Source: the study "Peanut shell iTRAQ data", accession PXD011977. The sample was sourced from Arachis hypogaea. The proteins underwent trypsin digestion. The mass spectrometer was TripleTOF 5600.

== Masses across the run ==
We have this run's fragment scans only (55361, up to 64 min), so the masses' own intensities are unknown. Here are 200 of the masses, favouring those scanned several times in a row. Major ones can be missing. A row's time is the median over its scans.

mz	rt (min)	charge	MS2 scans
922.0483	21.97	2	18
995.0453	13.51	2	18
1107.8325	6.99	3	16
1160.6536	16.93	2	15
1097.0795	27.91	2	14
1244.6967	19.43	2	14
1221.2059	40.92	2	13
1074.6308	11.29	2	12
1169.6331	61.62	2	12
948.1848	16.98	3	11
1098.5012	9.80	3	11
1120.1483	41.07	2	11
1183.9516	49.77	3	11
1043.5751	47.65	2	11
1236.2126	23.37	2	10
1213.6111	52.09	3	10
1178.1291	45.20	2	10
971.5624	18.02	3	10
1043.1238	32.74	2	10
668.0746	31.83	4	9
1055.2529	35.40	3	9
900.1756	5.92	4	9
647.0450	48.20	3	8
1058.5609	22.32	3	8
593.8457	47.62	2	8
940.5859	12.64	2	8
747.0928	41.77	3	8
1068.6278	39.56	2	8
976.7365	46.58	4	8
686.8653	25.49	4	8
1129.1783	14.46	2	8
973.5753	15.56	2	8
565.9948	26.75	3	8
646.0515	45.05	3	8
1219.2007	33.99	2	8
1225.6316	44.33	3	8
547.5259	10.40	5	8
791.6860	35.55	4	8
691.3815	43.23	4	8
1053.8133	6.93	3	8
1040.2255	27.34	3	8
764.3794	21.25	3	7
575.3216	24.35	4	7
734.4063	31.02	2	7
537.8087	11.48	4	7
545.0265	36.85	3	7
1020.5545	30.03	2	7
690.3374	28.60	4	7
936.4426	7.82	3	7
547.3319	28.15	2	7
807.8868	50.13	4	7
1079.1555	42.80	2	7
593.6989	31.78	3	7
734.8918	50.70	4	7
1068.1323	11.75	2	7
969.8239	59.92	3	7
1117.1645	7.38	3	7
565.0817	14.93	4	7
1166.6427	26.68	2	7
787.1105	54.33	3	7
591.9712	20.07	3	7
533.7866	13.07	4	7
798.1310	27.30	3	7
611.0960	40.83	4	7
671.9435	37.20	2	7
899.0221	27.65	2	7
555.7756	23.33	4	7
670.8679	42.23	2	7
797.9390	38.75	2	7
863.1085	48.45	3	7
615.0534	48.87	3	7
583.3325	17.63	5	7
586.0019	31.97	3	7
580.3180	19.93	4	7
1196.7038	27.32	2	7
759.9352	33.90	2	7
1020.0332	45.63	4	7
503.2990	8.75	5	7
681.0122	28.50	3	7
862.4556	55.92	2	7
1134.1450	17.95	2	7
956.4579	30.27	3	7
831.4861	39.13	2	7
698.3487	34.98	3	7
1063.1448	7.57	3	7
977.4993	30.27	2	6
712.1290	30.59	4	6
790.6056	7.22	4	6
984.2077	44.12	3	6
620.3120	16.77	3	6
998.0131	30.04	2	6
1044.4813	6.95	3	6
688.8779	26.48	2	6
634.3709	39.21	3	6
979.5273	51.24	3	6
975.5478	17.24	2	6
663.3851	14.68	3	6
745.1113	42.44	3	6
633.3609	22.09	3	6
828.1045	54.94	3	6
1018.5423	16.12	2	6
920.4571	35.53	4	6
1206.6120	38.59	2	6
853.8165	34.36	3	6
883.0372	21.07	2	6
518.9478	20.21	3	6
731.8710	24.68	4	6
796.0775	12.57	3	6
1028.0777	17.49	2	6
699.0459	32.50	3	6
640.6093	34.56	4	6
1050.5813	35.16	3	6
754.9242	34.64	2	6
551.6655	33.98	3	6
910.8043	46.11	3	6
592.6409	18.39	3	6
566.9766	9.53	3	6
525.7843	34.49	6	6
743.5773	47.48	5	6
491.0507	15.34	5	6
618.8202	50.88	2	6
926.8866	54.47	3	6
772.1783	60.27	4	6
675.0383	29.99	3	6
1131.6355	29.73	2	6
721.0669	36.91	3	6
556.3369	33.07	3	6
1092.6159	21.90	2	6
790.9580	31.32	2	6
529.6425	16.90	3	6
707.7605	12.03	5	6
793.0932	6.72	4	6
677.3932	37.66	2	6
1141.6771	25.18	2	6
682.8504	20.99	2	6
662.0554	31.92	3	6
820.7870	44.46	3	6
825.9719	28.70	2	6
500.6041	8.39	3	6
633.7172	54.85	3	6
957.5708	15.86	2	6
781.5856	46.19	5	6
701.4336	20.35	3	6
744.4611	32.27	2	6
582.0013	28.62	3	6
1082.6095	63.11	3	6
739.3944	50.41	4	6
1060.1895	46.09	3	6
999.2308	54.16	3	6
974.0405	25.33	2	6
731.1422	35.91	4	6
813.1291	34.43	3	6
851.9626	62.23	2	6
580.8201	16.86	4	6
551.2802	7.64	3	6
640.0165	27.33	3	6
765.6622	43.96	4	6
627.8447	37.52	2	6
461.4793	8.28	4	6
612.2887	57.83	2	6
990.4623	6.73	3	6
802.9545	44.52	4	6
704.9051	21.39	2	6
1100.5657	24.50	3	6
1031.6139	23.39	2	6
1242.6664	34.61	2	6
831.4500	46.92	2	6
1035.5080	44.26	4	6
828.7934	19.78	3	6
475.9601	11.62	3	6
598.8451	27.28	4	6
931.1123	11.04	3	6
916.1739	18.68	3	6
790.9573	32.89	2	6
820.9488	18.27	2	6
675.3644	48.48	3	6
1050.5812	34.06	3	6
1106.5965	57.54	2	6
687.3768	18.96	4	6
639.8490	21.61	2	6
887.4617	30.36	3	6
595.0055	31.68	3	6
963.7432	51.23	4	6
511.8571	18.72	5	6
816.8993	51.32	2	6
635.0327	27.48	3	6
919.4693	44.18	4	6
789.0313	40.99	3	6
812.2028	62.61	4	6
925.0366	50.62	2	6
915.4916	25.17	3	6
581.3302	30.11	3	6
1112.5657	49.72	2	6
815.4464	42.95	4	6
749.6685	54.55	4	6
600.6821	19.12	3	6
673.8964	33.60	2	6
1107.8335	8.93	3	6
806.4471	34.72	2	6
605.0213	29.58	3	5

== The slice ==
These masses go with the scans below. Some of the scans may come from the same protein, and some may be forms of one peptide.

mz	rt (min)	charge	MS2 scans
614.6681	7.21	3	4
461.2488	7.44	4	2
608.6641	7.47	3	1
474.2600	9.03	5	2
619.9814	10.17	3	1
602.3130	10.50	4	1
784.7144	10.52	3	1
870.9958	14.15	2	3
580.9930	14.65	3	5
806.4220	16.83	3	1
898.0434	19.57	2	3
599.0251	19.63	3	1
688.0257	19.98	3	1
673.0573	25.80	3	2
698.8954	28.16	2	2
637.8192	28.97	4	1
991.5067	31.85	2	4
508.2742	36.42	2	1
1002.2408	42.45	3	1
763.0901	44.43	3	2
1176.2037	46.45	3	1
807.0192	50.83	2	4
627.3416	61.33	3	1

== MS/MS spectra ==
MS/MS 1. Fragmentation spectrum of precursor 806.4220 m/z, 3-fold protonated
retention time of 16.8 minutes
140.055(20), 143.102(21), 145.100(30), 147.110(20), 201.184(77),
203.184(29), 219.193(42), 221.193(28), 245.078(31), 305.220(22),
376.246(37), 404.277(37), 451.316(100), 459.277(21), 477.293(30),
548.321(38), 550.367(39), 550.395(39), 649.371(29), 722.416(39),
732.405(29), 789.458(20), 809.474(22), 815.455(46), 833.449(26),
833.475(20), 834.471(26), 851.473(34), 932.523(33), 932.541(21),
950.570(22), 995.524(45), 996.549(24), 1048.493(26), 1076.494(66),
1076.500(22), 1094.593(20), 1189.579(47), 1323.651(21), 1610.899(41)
What each peak is: 451.32 (y(1) +K[iTRAQ8plex]); 550.40 (y(2) +V); 809.47 (y(5) +SGD); 995.52 (y(7) +GE); 1094.59 (y(8) +V); 376.25 (b(1) +[iTRAQ8plex]-A); 477.29 (b(2) +T); 548.32 (b(3) +A); 649.37 (b(4) +T); 851.47 (b(6) +TT); 1323.65 (b(10)); 459.28 (b(2)-H2O); 732.41 (b(5)-H2O); 833.48 (b(6)-H2O); 932.54 (b(7)-H2O)
Candidates, best first:
1) [iTRAQ8plex]-ATATTTVEDEVGESGDVK[iTRAQ8plex] (99%)
Protein: Uncharacterized protein (Ahy_B03g066699, A0A445A4Y2)

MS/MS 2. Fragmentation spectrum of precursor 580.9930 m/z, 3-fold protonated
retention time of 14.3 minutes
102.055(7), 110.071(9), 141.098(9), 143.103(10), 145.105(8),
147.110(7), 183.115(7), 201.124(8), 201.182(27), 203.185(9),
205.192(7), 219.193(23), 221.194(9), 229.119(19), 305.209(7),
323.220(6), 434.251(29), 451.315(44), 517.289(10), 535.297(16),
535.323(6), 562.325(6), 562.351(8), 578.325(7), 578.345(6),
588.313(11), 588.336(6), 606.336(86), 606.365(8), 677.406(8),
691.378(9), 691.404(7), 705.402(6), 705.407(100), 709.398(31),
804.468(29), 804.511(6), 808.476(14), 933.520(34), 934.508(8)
What each peak is: 451.32 (y(1) +K[iTRAQ8plex]); 709.40 (y(3) +EE); 808.48 (y(4) +V); 434.25 (b(1) +[iTRAQ8plex]-E); 535.30 (b(2) +T); 606.34 (b(3) +A); 705.41 (b(4) +V); 804.47 (b(5) +V); 933.52 (b(6) +E); 562.35 (y(2)-H2O); 691.38 (y(3)-H2O); 517.29 (b(2)-H2O); 588.34 (b(3)-H2O); 578.35 (a(3)); 677.41 (a(4)); 229.12 (internal VE); 102.06 (E immonium); 305.21 (cleaved tag)
Candidates, best first:
1) [iTRAQ8plex]-ETAVVEVEEK[iTRAQ8plex] (99%)
Protein: Patellin-3 (Ahy_A03g012295, A0A445DT01)

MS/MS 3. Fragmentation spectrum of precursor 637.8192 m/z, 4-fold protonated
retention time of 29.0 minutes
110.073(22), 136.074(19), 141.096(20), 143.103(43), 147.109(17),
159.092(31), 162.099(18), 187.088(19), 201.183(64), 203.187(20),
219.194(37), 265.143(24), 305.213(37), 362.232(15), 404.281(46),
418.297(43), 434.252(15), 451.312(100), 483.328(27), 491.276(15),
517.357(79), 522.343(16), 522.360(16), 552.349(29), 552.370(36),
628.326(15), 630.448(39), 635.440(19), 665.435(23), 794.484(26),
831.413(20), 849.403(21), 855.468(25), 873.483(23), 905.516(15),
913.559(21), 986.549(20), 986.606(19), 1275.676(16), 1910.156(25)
What each peak is: 451.31 (y(1) +K[iTRAQ8plex]); 434.25 (b(1) +[iTRAQ8plex]-E); 491.28 (b(2) +G); 628.33 (b(3) +H); 110.07 (H immonium); 136.07 (Y immonium); 305.21 (cleaved tag)
Candidates, best first:
1) [iTRAQ8plex]-EGHPVC[Carbamidomethyl]YNIFGEFENK[iTRAQ8plex] (90%)
Protein: Patellin-3 (Ahy_A03g012295, A0A445DT01)

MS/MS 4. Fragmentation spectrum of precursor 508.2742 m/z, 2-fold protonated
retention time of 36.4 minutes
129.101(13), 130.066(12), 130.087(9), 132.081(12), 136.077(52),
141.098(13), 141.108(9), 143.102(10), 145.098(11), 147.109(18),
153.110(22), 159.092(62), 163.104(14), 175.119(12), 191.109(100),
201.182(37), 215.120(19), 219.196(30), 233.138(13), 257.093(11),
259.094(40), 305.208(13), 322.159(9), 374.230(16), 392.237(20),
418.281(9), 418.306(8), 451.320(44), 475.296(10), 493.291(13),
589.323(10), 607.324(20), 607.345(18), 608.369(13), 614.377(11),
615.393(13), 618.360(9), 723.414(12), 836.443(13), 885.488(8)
What each peak is: none made
Candidates, best first: no peptide assigned

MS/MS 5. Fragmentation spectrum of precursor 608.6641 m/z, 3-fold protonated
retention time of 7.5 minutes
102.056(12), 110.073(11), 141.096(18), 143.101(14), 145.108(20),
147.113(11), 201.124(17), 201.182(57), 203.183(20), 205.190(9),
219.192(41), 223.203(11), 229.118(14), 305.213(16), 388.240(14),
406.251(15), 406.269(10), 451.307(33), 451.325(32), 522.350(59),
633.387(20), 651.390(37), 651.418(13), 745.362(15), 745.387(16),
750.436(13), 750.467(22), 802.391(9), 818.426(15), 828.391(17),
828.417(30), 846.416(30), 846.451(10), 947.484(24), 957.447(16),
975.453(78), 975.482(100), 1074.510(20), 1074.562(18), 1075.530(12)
What each peak is: 451.33 (y(1) +K[iTRAQ8plex]); 522.35 (y(2) +A); 651.39 (y(3) +E); 750.47 (y(4) +V); 745.39 (b(5)); 846.42 (b(6) +T); 975.48 (b(7) +E); 633.39 (y(3)-H2O); 828.42 (b(6)-H2O); 957.45 (b(7)-H2O); 102.06 (E immonium); 305.21 (cleaved tag)
Candidates, best first:
1) [iTRAQ8plex]-TQD[Dehydrated]GGTEVVEAK[iTRAQ8plex] (75%)
Protein: Malate dehydrogenase (Ahy_B03g066347, A0A445A3S6), if the peptide is right

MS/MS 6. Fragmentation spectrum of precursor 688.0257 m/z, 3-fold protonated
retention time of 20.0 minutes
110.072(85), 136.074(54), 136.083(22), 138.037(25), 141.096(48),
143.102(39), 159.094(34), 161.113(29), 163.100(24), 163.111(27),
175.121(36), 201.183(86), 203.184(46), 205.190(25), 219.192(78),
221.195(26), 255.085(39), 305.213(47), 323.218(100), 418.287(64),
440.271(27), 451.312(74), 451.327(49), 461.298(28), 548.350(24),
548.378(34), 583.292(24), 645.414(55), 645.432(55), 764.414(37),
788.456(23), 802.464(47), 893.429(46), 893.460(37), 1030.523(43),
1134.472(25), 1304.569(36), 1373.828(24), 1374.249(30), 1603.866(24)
What each peak is: 451.31 (y(1) +K[iTRAQ8plex]); 548.38 (y(2) +P); 645.43 (y(3) +P); 323.22 (y(3)++); 583.29 (b(2) +[iTRAQ8plex]-YD); 1134.47 (b(6)); 1304.57 (b(8) +LG); 440.27 (a(1)); 136.07 (Y immonium)
Candidates, best first:
1) [iTRAQ8plex]-YDNC[Carbamidomethyl]YNLGIPPK[iTRAQ8plex] (98%)
Protein: Alpha-galactosidase (Ahy_A10g048738, A0A445B5X3)

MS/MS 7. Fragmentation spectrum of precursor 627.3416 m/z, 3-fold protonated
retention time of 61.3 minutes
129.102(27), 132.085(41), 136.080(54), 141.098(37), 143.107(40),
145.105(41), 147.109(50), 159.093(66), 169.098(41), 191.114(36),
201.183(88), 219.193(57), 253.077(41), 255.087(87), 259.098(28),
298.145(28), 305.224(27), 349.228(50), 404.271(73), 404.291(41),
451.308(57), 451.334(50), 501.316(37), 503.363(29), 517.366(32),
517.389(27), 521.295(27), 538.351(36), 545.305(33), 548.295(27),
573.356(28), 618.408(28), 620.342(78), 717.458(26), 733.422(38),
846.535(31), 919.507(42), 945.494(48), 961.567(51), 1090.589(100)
What each peak is: 620.34 (y(5)); 733.42 (y(6) +L); 919.51 (y(7) +W); 404.27 (b(1) +[iTRAQ8plex]-V); 517.37 (b(2) +I); 618.41 (b(3) +T); 846.54 (b(5) +VE); 961.57 (b(6) +D); 159.09 (W immonium)
Candidates, best first:
1) [iTRAQ8plex]-VITVEDWLVQFAR (99%)
Protein: Ubiquitin-like protease family profile domain-containing protein (Ahy_B02g059085, A0A445AG24)

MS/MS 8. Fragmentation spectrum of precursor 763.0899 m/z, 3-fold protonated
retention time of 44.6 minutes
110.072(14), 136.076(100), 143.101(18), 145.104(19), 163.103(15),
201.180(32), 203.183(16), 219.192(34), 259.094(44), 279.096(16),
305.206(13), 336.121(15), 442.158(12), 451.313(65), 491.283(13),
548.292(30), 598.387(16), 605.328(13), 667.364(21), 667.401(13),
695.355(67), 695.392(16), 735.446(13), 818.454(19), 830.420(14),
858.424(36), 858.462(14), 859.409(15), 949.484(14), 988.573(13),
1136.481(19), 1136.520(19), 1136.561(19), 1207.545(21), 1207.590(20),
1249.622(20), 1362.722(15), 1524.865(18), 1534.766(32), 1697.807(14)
What each peak is: 451.31 (y(1) +K[iTRAQ8plex]); 858.46 (y(4) +DYE); 818.45 (b(5)); 988.57 (b(7) +LG); 136.08 (Y immonium)
Candidates, best first:
1) [iTRAQ8plex]-GVEEVLGLGALSDYEK[iTRAQ8plex] (45%)
Protein: Malate dehydrogenase (Ahy_B03g066347, A0A445A3S6), if the peptide is right

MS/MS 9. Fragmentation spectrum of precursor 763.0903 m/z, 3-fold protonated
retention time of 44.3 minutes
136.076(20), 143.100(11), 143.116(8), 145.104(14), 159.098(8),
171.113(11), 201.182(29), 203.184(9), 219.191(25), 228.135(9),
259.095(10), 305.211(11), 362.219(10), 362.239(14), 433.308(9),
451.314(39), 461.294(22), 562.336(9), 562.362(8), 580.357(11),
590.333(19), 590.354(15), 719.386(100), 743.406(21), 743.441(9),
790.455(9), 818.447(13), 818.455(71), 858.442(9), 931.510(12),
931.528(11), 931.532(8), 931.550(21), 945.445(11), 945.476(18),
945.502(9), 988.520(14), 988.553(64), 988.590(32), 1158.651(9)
What each peak is: 451.31 (y(1) +K[iTRAQ8plex]); 580.36 (y(2) +E); 743.41 (y(3) +Y); 858.44 (y(4) +D); 945.48 (y(5) +S); 362.24 (b(1) +[iTRAQ8plex]-G); 461.29 (b(2) +V); 590.35 (b(3) +E); 719.39 (b(4) +E); 818.46 (b(5) +V); 931.53 (b(6) +L); 988.55 (b(7) +G); 1158.65 (b(9) +LG); 433.31 (a(2)); 562.34 (a(3)); 790.46 (a(5)); 143.12 (internal LG-CO); 171.11 (internal LG); 228.14 (internal GLG); 136.08 (Y immonium); 305.21 (cleaved tag)
Candidates, best first:
1) [iTRAQ8plex]-GVEEVLGLGALSDYEK[iTRAQ8plex] (99%)
Protein: Malate dehydrogenase (Ahy_B03g066347, A0A445A3S6)

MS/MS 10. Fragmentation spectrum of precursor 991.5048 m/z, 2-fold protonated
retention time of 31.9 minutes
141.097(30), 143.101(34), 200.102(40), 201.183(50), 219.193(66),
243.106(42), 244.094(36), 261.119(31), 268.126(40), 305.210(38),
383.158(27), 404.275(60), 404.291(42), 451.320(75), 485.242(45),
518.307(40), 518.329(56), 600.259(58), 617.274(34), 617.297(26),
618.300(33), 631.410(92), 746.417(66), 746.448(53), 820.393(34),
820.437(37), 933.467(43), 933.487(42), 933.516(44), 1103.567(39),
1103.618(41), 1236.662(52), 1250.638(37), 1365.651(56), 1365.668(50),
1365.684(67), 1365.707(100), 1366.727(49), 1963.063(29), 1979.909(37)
What each peak is: none made
Candidates, best first: not identified

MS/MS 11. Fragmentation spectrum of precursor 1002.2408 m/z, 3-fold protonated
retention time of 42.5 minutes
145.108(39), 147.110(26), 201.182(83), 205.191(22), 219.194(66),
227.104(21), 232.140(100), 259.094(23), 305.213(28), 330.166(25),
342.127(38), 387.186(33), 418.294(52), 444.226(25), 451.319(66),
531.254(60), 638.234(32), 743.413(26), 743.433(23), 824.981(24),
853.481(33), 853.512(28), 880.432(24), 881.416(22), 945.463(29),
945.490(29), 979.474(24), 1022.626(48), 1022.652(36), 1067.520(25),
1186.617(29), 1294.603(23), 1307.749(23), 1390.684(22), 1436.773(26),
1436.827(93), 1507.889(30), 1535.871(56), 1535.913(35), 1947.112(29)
Against scan 9, this peptide measures about 717.45 Da heavier. The peaks in common include that scan's y(1) and y(5). Moved by the same mass: that scan's b(4) to 1436.83 (b(8) here).
What each peak is: 451.32 (y(1) +K[iTRAQ8plex]); 743.43 (y(3) +YE); 945.49 (y(5) +SD); 1186.62 (y(8) +GAL); 418.29 (b(1) +[iTRAQ8plex]-L); 1022.65 (b(4) +GK[iTRAQ8plex]N[Deamidated]); 1436.83 (b(8)); 1535.87 (b(9) +V); 824.98 (b(10)++ +L); 853.51 (b(11)++ +G); 1947.11 (b(14) +LGA); 1507.89 (a(9)); 387.19 (internal ALSD); 305.21 (cleaved tag)
Candidates, best first:
1) [iTRAQ8plex]-LGK[iTRAQ8plex]N[Deamidated]GVEEVLGLGALSDYEK[iTRAQ8plex] (98%)
Protein: Malate dehydrogenase (Ahy_B03g066347, A0A445A3S6)

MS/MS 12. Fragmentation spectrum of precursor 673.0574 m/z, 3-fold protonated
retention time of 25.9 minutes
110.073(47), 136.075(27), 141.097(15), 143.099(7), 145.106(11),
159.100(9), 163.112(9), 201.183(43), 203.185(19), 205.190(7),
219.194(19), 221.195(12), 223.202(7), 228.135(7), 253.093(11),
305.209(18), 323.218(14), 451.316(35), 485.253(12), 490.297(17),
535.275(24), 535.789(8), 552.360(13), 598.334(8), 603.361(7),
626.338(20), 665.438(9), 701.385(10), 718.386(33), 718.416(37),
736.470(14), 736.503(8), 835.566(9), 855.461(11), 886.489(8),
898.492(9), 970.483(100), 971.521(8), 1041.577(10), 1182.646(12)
What each peak is: 451.32 (y(1) +K[iTRAQ8plex]); 552.36 (y(2) +T); 665.44 (y(3) +L); 835.57 (y(5) +VA); 490.30 (b(2) +[iTRAQ8plex]-AN); 718.42 (b(4) +LD); 855.46 (b(5) +H); 970.48 (b(6) +D); 535.28 (b(7)++ +V); 1182.65 (b(8) +I); 701.39 (b(4)-NH3); 228.14 (internal NL); 253.09 (internal DH); 110.07 (H immonium); 305.21 (cleaved tag)
Candidates, best first:
1) [iTRAQ8plex]-ANLDHDVIVALTK[iTRAQ8plex] (99%)
Protein: Malate dehydrogenase (Ahy_B03g066347, A0A445A3S6)

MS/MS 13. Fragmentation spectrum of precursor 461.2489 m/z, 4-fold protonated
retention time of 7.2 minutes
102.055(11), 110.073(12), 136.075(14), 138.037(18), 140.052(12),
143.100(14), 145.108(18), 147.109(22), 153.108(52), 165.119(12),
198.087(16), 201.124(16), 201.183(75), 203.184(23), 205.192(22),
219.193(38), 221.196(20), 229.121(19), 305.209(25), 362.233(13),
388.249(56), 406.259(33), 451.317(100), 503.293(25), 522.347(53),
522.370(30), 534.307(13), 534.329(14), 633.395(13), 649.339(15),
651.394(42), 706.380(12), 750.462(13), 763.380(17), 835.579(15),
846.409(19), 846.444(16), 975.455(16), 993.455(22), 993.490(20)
What each peak is: 451.32 (y(1) +K[iTRAQ8plex]); 522.35 (y(2) +A); 651.39 (y(3) +E); 750.46 (y(4) +V); 406.26 (b(1) +[iTRAQ8plex]-T); 534.33 (b(2) +Q); 649.34 (b(3) +D); 706.38 (b(4) +G); 763.38 (b(5) +G); 993.49 (b(7) +TE); 633.40 (y(3)-H2O); 846.41 (b(6)-H2O); 975.46 (b(7)-H2O); 102.06 (E immonium); 305.21 (cleaved tag)
Candidates, best first:
1) [iTRAQ8plex]-TQDGGTEVVEAK[iTRAQ8plex] (99%)
Protein: Malate dehydrogenase (Ahy_B03g066347, A0A445A3S6)

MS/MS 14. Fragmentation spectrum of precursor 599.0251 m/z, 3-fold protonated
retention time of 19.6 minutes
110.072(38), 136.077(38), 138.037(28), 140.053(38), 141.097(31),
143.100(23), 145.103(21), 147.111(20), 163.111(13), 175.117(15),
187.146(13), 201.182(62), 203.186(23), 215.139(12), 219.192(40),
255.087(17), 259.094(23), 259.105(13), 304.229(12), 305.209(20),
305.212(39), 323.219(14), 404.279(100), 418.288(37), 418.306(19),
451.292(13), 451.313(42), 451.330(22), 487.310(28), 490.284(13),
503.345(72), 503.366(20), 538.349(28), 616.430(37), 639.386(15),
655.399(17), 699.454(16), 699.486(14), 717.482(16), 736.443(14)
What each peak is: 451.31 (y(1) +K[iTRAQ8plex]); 538.35 (y(2) +S); 639.39 (y(3) +T); 736.44 (y(4) +P); 404.28 (b(1) +[iTRAQ8plex]-V); 503.35 (b(2) +V); 616.43 (b(3) +L); 717.48 (b(4) +T); 699.45 (b(4)-H2O); 305.21 (cleaved tag)
Candidates, best first:
1) [iTRAQ8plex]-VVLTIDNPTSK[iTRAQ8plex] (99%)
Protein: Patellin-3 (Ahy_A03g012295, A0A445DT01)

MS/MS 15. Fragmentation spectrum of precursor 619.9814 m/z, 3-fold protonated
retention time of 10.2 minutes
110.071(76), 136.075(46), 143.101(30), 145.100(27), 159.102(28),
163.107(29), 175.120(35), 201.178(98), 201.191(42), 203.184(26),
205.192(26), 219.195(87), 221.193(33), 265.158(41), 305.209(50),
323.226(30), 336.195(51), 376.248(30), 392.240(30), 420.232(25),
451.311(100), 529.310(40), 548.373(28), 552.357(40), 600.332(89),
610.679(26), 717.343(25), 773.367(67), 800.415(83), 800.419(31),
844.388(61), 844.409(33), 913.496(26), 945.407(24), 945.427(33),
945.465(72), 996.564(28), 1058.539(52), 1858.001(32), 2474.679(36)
What each peak is: 175.12 (y(1) +R); 773.37 (y(6)); 844.39 (y(7) +A); 945.43 (y(8) +T); 1058.54 (y(9) +L); 392.24 (b(1) +[iTRAQ8plex]-S); 529.31 (b(2) +H); 265.16 (b(2)++); 600.33 (b(3) +A); 336.20 (b(4)++ +A); 800.42 (b(5) +E); 913.50 (b(6) +L); 110.07 (H immonium); 136.08 (Y immonium)
Candidates, best first:
1) [iTRAQ8plex]-SHAAELTAGYYNTR (99%)
Protein: Beta-amylase (Ahy_A01g003058, A0A445ES42)

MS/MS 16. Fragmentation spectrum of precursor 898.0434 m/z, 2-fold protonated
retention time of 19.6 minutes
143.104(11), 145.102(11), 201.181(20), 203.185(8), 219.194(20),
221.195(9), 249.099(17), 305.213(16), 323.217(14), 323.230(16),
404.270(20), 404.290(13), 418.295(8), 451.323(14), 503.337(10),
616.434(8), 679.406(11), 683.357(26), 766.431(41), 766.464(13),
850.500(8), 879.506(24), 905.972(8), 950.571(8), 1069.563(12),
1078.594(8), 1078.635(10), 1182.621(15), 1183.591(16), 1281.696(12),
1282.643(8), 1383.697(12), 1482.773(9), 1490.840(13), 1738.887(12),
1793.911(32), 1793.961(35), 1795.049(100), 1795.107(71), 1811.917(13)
What each peak is: 451.32 (y(1) +K[iTRAQ8plex]); 850.50 (y(5)); 1078.59 (y(7) +ID); 616.43 (b(3) +[iTRAQ8plex]-VVL); 305.21 (cleaved tag)
Candidates, best first:
1) [iTRAQ8plex]-VVLTIDNPTSK[iTRAQ8plex] (70%)
Protein: Patellin-3 (Ahy_A03g012295, A0A445DT01), if the peptide is right

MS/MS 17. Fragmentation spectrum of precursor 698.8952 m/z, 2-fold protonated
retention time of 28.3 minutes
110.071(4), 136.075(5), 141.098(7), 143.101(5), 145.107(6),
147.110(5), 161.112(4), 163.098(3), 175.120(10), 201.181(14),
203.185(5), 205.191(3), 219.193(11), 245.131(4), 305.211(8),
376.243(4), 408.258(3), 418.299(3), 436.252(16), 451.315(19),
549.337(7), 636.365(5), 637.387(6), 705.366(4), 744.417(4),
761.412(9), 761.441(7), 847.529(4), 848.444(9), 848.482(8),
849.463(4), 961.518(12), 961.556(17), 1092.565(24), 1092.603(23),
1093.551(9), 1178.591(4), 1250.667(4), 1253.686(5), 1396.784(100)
What each peak is: 175.12 (y(1) +R); 761.44 (y(6)); 961.56 (y(8) +IS); 436.25 (b(1) +[iTRAQ8plex]-M); 549.34 (b(2) +I); 636.37 (b(3) +S); 744.42 (y(6)-NH3); 408.26 (a(1)); 305.21 (cleaved tag)
Candidates, best first:
1) [iTRAQ8plex]-MISPFLTQR (95%)
Protein: Patellin-3 (Ahy_A03g012295, A0A445DT01)

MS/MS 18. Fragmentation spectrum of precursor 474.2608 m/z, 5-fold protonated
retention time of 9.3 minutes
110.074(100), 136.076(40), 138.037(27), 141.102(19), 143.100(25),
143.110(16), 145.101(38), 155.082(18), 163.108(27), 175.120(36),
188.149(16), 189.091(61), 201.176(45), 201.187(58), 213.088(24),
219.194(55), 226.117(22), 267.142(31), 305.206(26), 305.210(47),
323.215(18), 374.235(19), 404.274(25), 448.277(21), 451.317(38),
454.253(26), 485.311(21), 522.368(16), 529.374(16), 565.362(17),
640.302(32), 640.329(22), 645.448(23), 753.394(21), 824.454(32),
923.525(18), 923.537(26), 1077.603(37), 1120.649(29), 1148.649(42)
What each peak is: 175.12 (y(1) +R); 454.25 (y(4) +AAH); 640.33 (y(6) +GE); 753.39 (y(7) +L); 824.45 (b(4)); 923.54 (b(5) +V); 1077.60 (b(7) +PG); 1148.65 (b(8) +A); 1120.65 (a(8)); 226.12 (internal PGA); 110.07 (H immonium); 305.21 (cleaved tag)
Candidates, best first:
1) [iTRAQ8plex]-ERPHVPGAIAGPQLGEAAHR (90%)
Protein: 5'-3' exoribonuclease (Ahy_B06g081163, A0A444YKD9)

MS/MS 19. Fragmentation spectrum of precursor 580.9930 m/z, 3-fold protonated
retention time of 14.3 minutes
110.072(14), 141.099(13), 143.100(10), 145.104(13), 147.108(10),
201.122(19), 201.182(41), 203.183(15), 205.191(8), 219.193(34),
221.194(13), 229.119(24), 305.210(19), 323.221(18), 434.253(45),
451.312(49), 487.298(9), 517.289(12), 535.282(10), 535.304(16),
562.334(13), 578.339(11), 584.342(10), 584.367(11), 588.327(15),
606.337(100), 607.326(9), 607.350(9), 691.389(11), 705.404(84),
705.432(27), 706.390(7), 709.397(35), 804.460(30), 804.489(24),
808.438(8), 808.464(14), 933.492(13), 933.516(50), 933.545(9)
The same precursor as scan 2 and at about the same time. Recurring here: that scan's b(1), b(2), b(3), b(4), b(6), y(1), y(3) and y(4).
What each peak is: 451.31 (y(1) +K[iTRAQ8plex]); 709.40 (y(3) +EE); 808.46 (y(4) +V); 434.25 (b(1) +[iTRAQ8plex]-E); 535.30 (b(2) +T); 606.34 (b(3) +A); 705.40 (b(4) +V); 804.49 (b(5) +V); 933.52 (b(6) +E); 691.39 (y(3)-H2O); 517.29 (b(2)-H2O); 588.33 (b(3)-H2O); 578.34 (a(3)); 201.12 (internal VE-CO); 229.12 (internal VE); 305.21 (cleaved tag)
Candidates, best first:
1) [iTRAQ8plex]-ETAVVEVEEK[iTRAQ8plex] (99%)
Protein: Patellin-3 (Ahy_A03g012295, A0A445DT01)

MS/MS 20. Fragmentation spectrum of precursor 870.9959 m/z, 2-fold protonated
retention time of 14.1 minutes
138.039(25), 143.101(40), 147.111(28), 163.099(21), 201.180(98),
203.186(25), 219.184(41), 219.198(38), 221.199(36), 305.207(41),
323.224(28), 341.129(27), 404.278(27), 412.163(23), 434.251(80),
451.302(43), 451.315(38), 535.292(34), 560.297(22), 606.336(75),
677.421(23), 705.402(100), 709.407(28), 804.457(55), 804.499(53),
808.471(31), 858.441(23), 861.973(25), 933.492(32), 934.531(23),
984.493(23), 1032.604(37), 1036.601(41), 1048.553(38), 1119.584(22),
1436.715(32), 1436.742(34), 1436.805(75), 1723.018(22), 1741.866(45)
Same neutral mass as scan 2, in a different charge state and at about the same time. Recurring here: that scan's b(1), b(3), b(4), y(1), y(3) and y(4).
What each peak is: 451.32 (y(1) +K[iTRAQ8plex]); 709.41 (y(3) +EE); 808.47 (y(4) +V); 1036.60 (y(6) +VE); 434.25 (b(1) +[iTRAQ8plex]-E); 606.34 (b(3) +TA); 705.40 (b(4) +V); 1032.60 (b(7) +VEV)
Candidates, best first:
1) [iTRAQ8plex]-ETAVVEVEEK[iTRAQ8plex] (99%)
Protein: Patellin-3 (Ahy_A03g012295, A0A445DT01)

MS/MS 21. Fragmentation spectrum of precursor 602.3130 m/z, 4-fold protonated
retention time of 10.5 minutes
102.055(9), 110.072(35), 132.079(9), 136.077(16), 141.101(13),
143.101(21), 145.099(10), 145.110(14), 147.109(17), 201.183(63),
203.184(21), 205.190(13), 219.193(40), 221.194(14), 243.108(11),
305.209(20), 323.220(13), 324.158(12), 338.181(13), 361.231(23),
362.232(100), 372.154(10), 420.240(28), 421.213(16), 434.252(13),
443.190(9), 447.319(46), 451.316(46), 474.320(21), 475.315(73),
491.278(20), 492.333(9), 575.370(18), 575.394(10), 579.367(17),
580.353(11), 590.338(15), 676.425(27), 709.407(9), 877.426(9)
What each peak is: 451.32 (y(1) +K[iTRAQ8plex]); 580.35 (y(2) +E); 709.41 (y(3) +E); 243.11 (b(2) +NQ); 372.15 (b(3) +E); 443.19 (b(4) +A); 102.06 (E immonium); 110.07 (H immonium)
Candidates, best first:
1) NQEAVVVTHVPPPEAEEEK[iTRAQ8plex] (90%)
Protein: Patellin-3 (Ahy_A03g012295, A0A445DT01)

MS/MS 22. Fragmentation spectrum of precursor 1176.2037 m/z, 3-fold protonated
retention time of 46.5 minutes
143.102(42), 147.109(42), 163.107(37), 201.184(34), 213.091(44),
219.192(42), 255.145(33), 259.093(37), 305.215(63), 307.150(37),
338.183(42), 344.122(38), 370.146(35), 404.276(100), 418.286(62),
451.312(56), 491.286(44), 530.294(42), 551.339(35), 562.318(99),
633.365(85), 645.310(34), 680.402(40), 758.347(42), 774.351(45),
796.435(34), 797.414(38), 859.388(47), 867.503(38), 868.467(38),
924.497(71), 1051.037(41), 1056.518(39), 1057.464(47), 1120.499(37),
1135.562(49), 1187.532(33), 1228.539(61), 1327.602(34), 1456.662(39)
What each peak is: 338.18 (y(2) +YR); 758.35 (y(5) +YQE); 859.39 (y(6) +T); 491.29 (b(1) +[iTRAQ8plex]-W); 633.37 (b(3) +AA); 796.44 (b(4) +Y); 924.50 (b(6) +AG); 305.22 (cleaved tag)
Candidates, best first:
1) [iTRAQ8plex]-WAAYAGP[Oxidation]GGWNDPDMLEVGNGGMTYQEYR selected as M+1 (35%)
2) [iTRAQ8plex]-WAAYAGPGGWNDPDM[Oxidation]LEVGNGGMTYQEYR selected as M+1 (25%)
3) [iTRAQ8plex]-WAAYAGPGGWNDPDM[Oxidation]LEVGN[Deamidated]GGMTYQEYR (10%)
4) [iTRAQ8plex]-WAAYAGPGGWNDPDMLEVGNGGM[Oxidation]TYQEYR selected as M+1 (5%)
Protein: Alpha-galactosidase (Ahy_A10g048738, A0A445B5X3), if the peptide is right

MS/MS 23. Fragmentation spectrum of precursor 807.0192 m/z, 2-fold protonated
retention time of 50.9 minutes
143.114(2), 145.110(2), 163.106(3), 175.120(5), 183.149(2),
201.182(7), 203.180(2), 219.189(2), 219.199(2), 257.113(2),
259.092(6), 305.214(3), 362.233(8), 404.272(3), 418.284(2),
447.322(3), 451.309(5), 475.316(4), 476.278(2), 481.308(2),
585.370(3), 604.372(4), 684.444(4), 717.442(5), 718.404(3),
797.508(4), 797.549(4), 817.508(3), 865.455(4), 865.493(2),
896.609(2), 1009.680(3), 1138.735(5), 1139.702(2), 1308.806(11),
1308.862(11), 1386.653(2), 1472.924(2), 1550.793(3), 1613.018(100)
What each peak is: 175.12 (y(1) +R); 585.37 (y(5)); 684.44 (y(6) +V); 797.51 (y(7) +I); 896.61 (y(8) +V); 1009.68 (y(9) +L); 1138.74 (y(10) +E); 362.23 (b(1) +[iTRAQ8plex]-G); 475.32 (b(2) +I); 604.37 (b(3) +E); 717.44 (b(4) +L); 481.31 (y(4)-NH3); 447.32 (a(2)); 305.21 (cleaved tag)
Candidates, best first:
1) [iTRAQ8plex]-GIELVIVSPLLR (99%)
Protein: Phosphoglycerate mutase-like protein (Ahy_A07g033346, A0A445C914)

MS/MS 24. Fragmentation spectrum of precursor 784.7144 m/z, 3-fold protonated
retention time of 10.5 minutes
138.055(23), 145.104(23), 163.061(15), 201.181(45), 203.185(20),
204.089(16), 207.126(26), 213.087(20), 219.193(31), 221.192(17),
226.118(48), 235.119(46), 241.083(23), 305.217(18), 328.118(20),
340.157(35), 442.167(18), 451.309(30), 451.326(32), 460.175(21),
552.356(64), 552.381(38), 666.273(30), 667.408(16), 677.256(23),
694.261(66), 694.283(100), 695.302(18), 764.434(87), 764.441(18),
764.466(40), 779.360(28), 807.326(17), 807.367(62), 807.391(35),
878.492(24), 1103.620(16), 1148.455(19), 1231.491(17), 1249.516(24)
What each peak is: 451.33 (y(1) +K[iTRAQ8plex]); 552.36 (y(2) +T); 764.44 (y(4) +PD); 878.49 (y(5) +N); 1103.62 (y(7) +PQ); 460.18 (b(4)); 694.28 (b(6) +PH); 807.37 (b(7) +I); 1249.52 (b(11)); 241.08 (b(2)-H2O); 328.12 (b(3)-H2O); 677.26 (b(6)-NH3)
Candidates, best first:
1) [Acetyl]-TDSNPHIPDETPQNPDTK[iTRAQ8plex] (90%)
Protein: Uncharacterized protein (Ahy_B03g066699, A0A445A4Y2)

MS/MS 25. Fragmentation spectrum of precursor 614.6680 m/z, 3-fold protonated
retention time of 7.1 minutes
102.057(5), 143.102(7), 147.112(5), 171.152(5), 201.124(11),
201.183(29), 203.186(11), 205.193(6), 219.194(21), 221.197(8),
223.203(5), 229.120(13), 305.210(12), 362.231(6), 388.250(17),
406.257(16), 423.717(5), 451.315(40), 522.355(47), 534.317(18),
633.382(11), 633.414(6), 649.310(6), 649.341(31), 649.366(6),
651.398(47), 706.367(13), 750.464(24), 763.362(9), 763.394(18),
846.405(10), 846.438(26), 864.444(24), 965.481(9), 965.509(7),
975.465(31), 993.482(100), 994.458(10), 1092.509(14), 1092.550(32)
The same neutral mass as scan 13, in a different charge state and at about the same time. The peaks in common include that scan's b(3), b(4), b(5), b(7), y(1), y(2), y(3) and y(4).
What each peak is: 451.32 (y(1) +K[iTRAQ8plex]); 522.36 (y(2) +A); 651.40 (y(3) +E); 750.46 (y(4) +V); 406.26 (b(1) +[iTRAQ8plex]-T); 534.32 (b(2) +Q); 649.34 (b(3) +D); 706.37 (b(4) +G); 763.39 (b(5) +G); 864.44 (b(6) +T); 993.48 (b(7) +E); 1092.55 (b(8) +V); 633.38 (y(3)-H2O); 846.44 (b(6)-H2O); 975.47 (b(7)-H2O); 965.48 (a(7)); 201.12 (internal EV-CO); 229.12 (internal EV); 305.21 (cleaved tag)
Candidates, best first:
1) [iTRAQ8plex]-TQDGGTEVVEAK[iTRAQ8plex] (99%)
Protein: Malate dehydrogenase (Ahy_B03g066347, A0A445A3S6)

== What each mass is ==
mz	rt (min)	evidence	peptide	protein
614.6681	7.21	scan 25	[iTRAQ8plex]-TQDGGTEVVEAK[iTRAQ8plex]	Malate dehydrogenase (A0A445A3S6)
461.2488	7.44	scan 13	[iTRAQ8plex]-TQDGGTEVVEAK[iTRAQ8plex]	Malate dehydrogenase (A0A445A3S6)
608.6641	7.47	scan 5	[iTRAQ8plex]-TQD[Dehydrated]GGTEVVEAK[iTRAQ8plex] (uncertain)	Malate dehydrogenase (A0A445A3S6), if the peptide is right
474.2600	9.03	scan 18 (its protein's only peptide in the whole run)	[iTRAQ8plex]-ERPHVPGAIAGPQLGEAAHR	5'-3' exoribonuclease (A0A444YKD9) (rests on one peptide)
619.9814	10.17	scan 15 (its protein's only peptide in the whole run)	[iTRAQ8plex]-SHAAELTAGYYNTR	Beta-amylase (A0A445ES42) (rests on one peptide)
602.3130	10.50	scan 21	NQEAVVVTHVPPPEAEEEK[iTRAQ8plex]	Patellin-3 (A0A445DT01)
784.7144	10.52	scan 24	[Acetyl]-TDSNPHIPDETPQNPDTK[iTRAQ8plex]	Uncharacterized protein (A0A445A4Y2)
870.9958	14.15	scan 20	[iTRAQ8plex]-ETAVVEVEEK[iTRAQ8plex]	Patellin-3 (A0A445DT01)
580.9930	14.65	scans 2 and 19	[iTRAQ8plex]-ETAVVEVEEK[iTRAQ8plex]	Patellin-3 (A0A445DT01)
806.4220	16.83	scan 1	[iTRAQ8plex]-ATATTTVEDEVGESGDVK[iTRAQ8plex]	Uncharacterized protein (A0A445A4Y2)
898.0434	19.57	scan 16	[iTRAQ8plex]-VVLTIDNPTSK[iTRAQ8plex] (uncertain)	Patellin-3 (A0A445DT01), if the peptide is right
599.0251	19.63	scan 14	[iTRAQ8plex]-VVLTIDNPTSK[iTRAQ8plex]	Patellin-3 (A0A445DT01)
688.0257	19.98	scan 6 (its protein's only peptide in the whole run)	[iTRAQ8plex]-YDNC[Carbamidomethyl]YNLGIPPK[iTRAQ8plex]	Alpha-galactosidase (A0A445B5X3) (rests on one peptide)
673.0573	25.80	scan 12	[iTRAQ8plex]-ANLDHDVIVALTK[iTRAQ8plex]	Malate dehydrogenase (A0A445A3S6)
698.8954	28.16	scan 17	[iTRAQ8plex]-MISPFLTQR	Patellin-3 (A0A445DT01)
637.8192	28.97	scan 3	[iTRAQ8plex]-EGHPVC[Carbamidomethyl]YNIFGEFENK[iTRAQ8plex]	Patellin-3 (A0A445DT01)
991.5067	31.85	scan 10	unknown	-
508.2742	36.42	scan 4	unknown	-
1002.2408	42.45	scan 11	[iTRAQ8plex]-LGK[iTRAQ8plex]N[Deamidated]GVEEVLGLGALSDYEK[iTRAQ8plex]	Malate dehydrogenase (A0A445A3S6)
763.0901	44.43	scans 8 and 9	[iTRAQ8plex]-GVEEVLGLGALSDYEK[iTRAQ8plex]	Malate dehydrogenase (A0A445A3S6)
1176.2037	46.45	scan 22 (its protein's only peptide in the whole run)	[iTRAQ8plex]-WAAYAGP[Oxidation]GGWNDPDMLEVGNGGMTYQEYR selected as M+1 (only a guess)	Alpha-galactosidase (A0A445B5X3), if the peptide is right (rests on one peptide)
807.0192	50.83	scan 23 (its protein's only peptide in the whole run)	[iTRAQ8plex]-GIELVIVSPLLR	Phosphoglycerate mutase-like protein (A0A445C914) (rests on one peptide)
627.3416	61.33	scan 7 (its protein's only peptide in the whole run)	[iTRAQ8plex]-VITVEDWLVQFAR	Ubiquitin-like protease family profile domain-containing protein (A0A445AG24) (rests on one peptide)

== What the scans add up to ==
- Scans 1 and 24: 2 peptides of Uncharacterized protein (Ahy_B03g066699, A0A445A4Y2). These scans cover residues 2-19 and 364-381 of its 812 residues.
- Scans 2, 3, 14, 17, 19, 20 and 21: 5 peptides of Patellin-3 (Ahy_A03g012295, A0A445DT01). These scans cover residues 9-27, 129-138, 265-280, 375-383 and 506-516 of its 532 residues. Scan 16 may belong here too.
- Scans 9, 11, 12, 13 and 25: 4 peptides of Malate dehydrogenase (Ahy_B03g066347, A0A445A3S6). These scans cover residues 225-237, 239-250 and 303-322 of its 345 residues. Scans 5 and 8 may belong here too.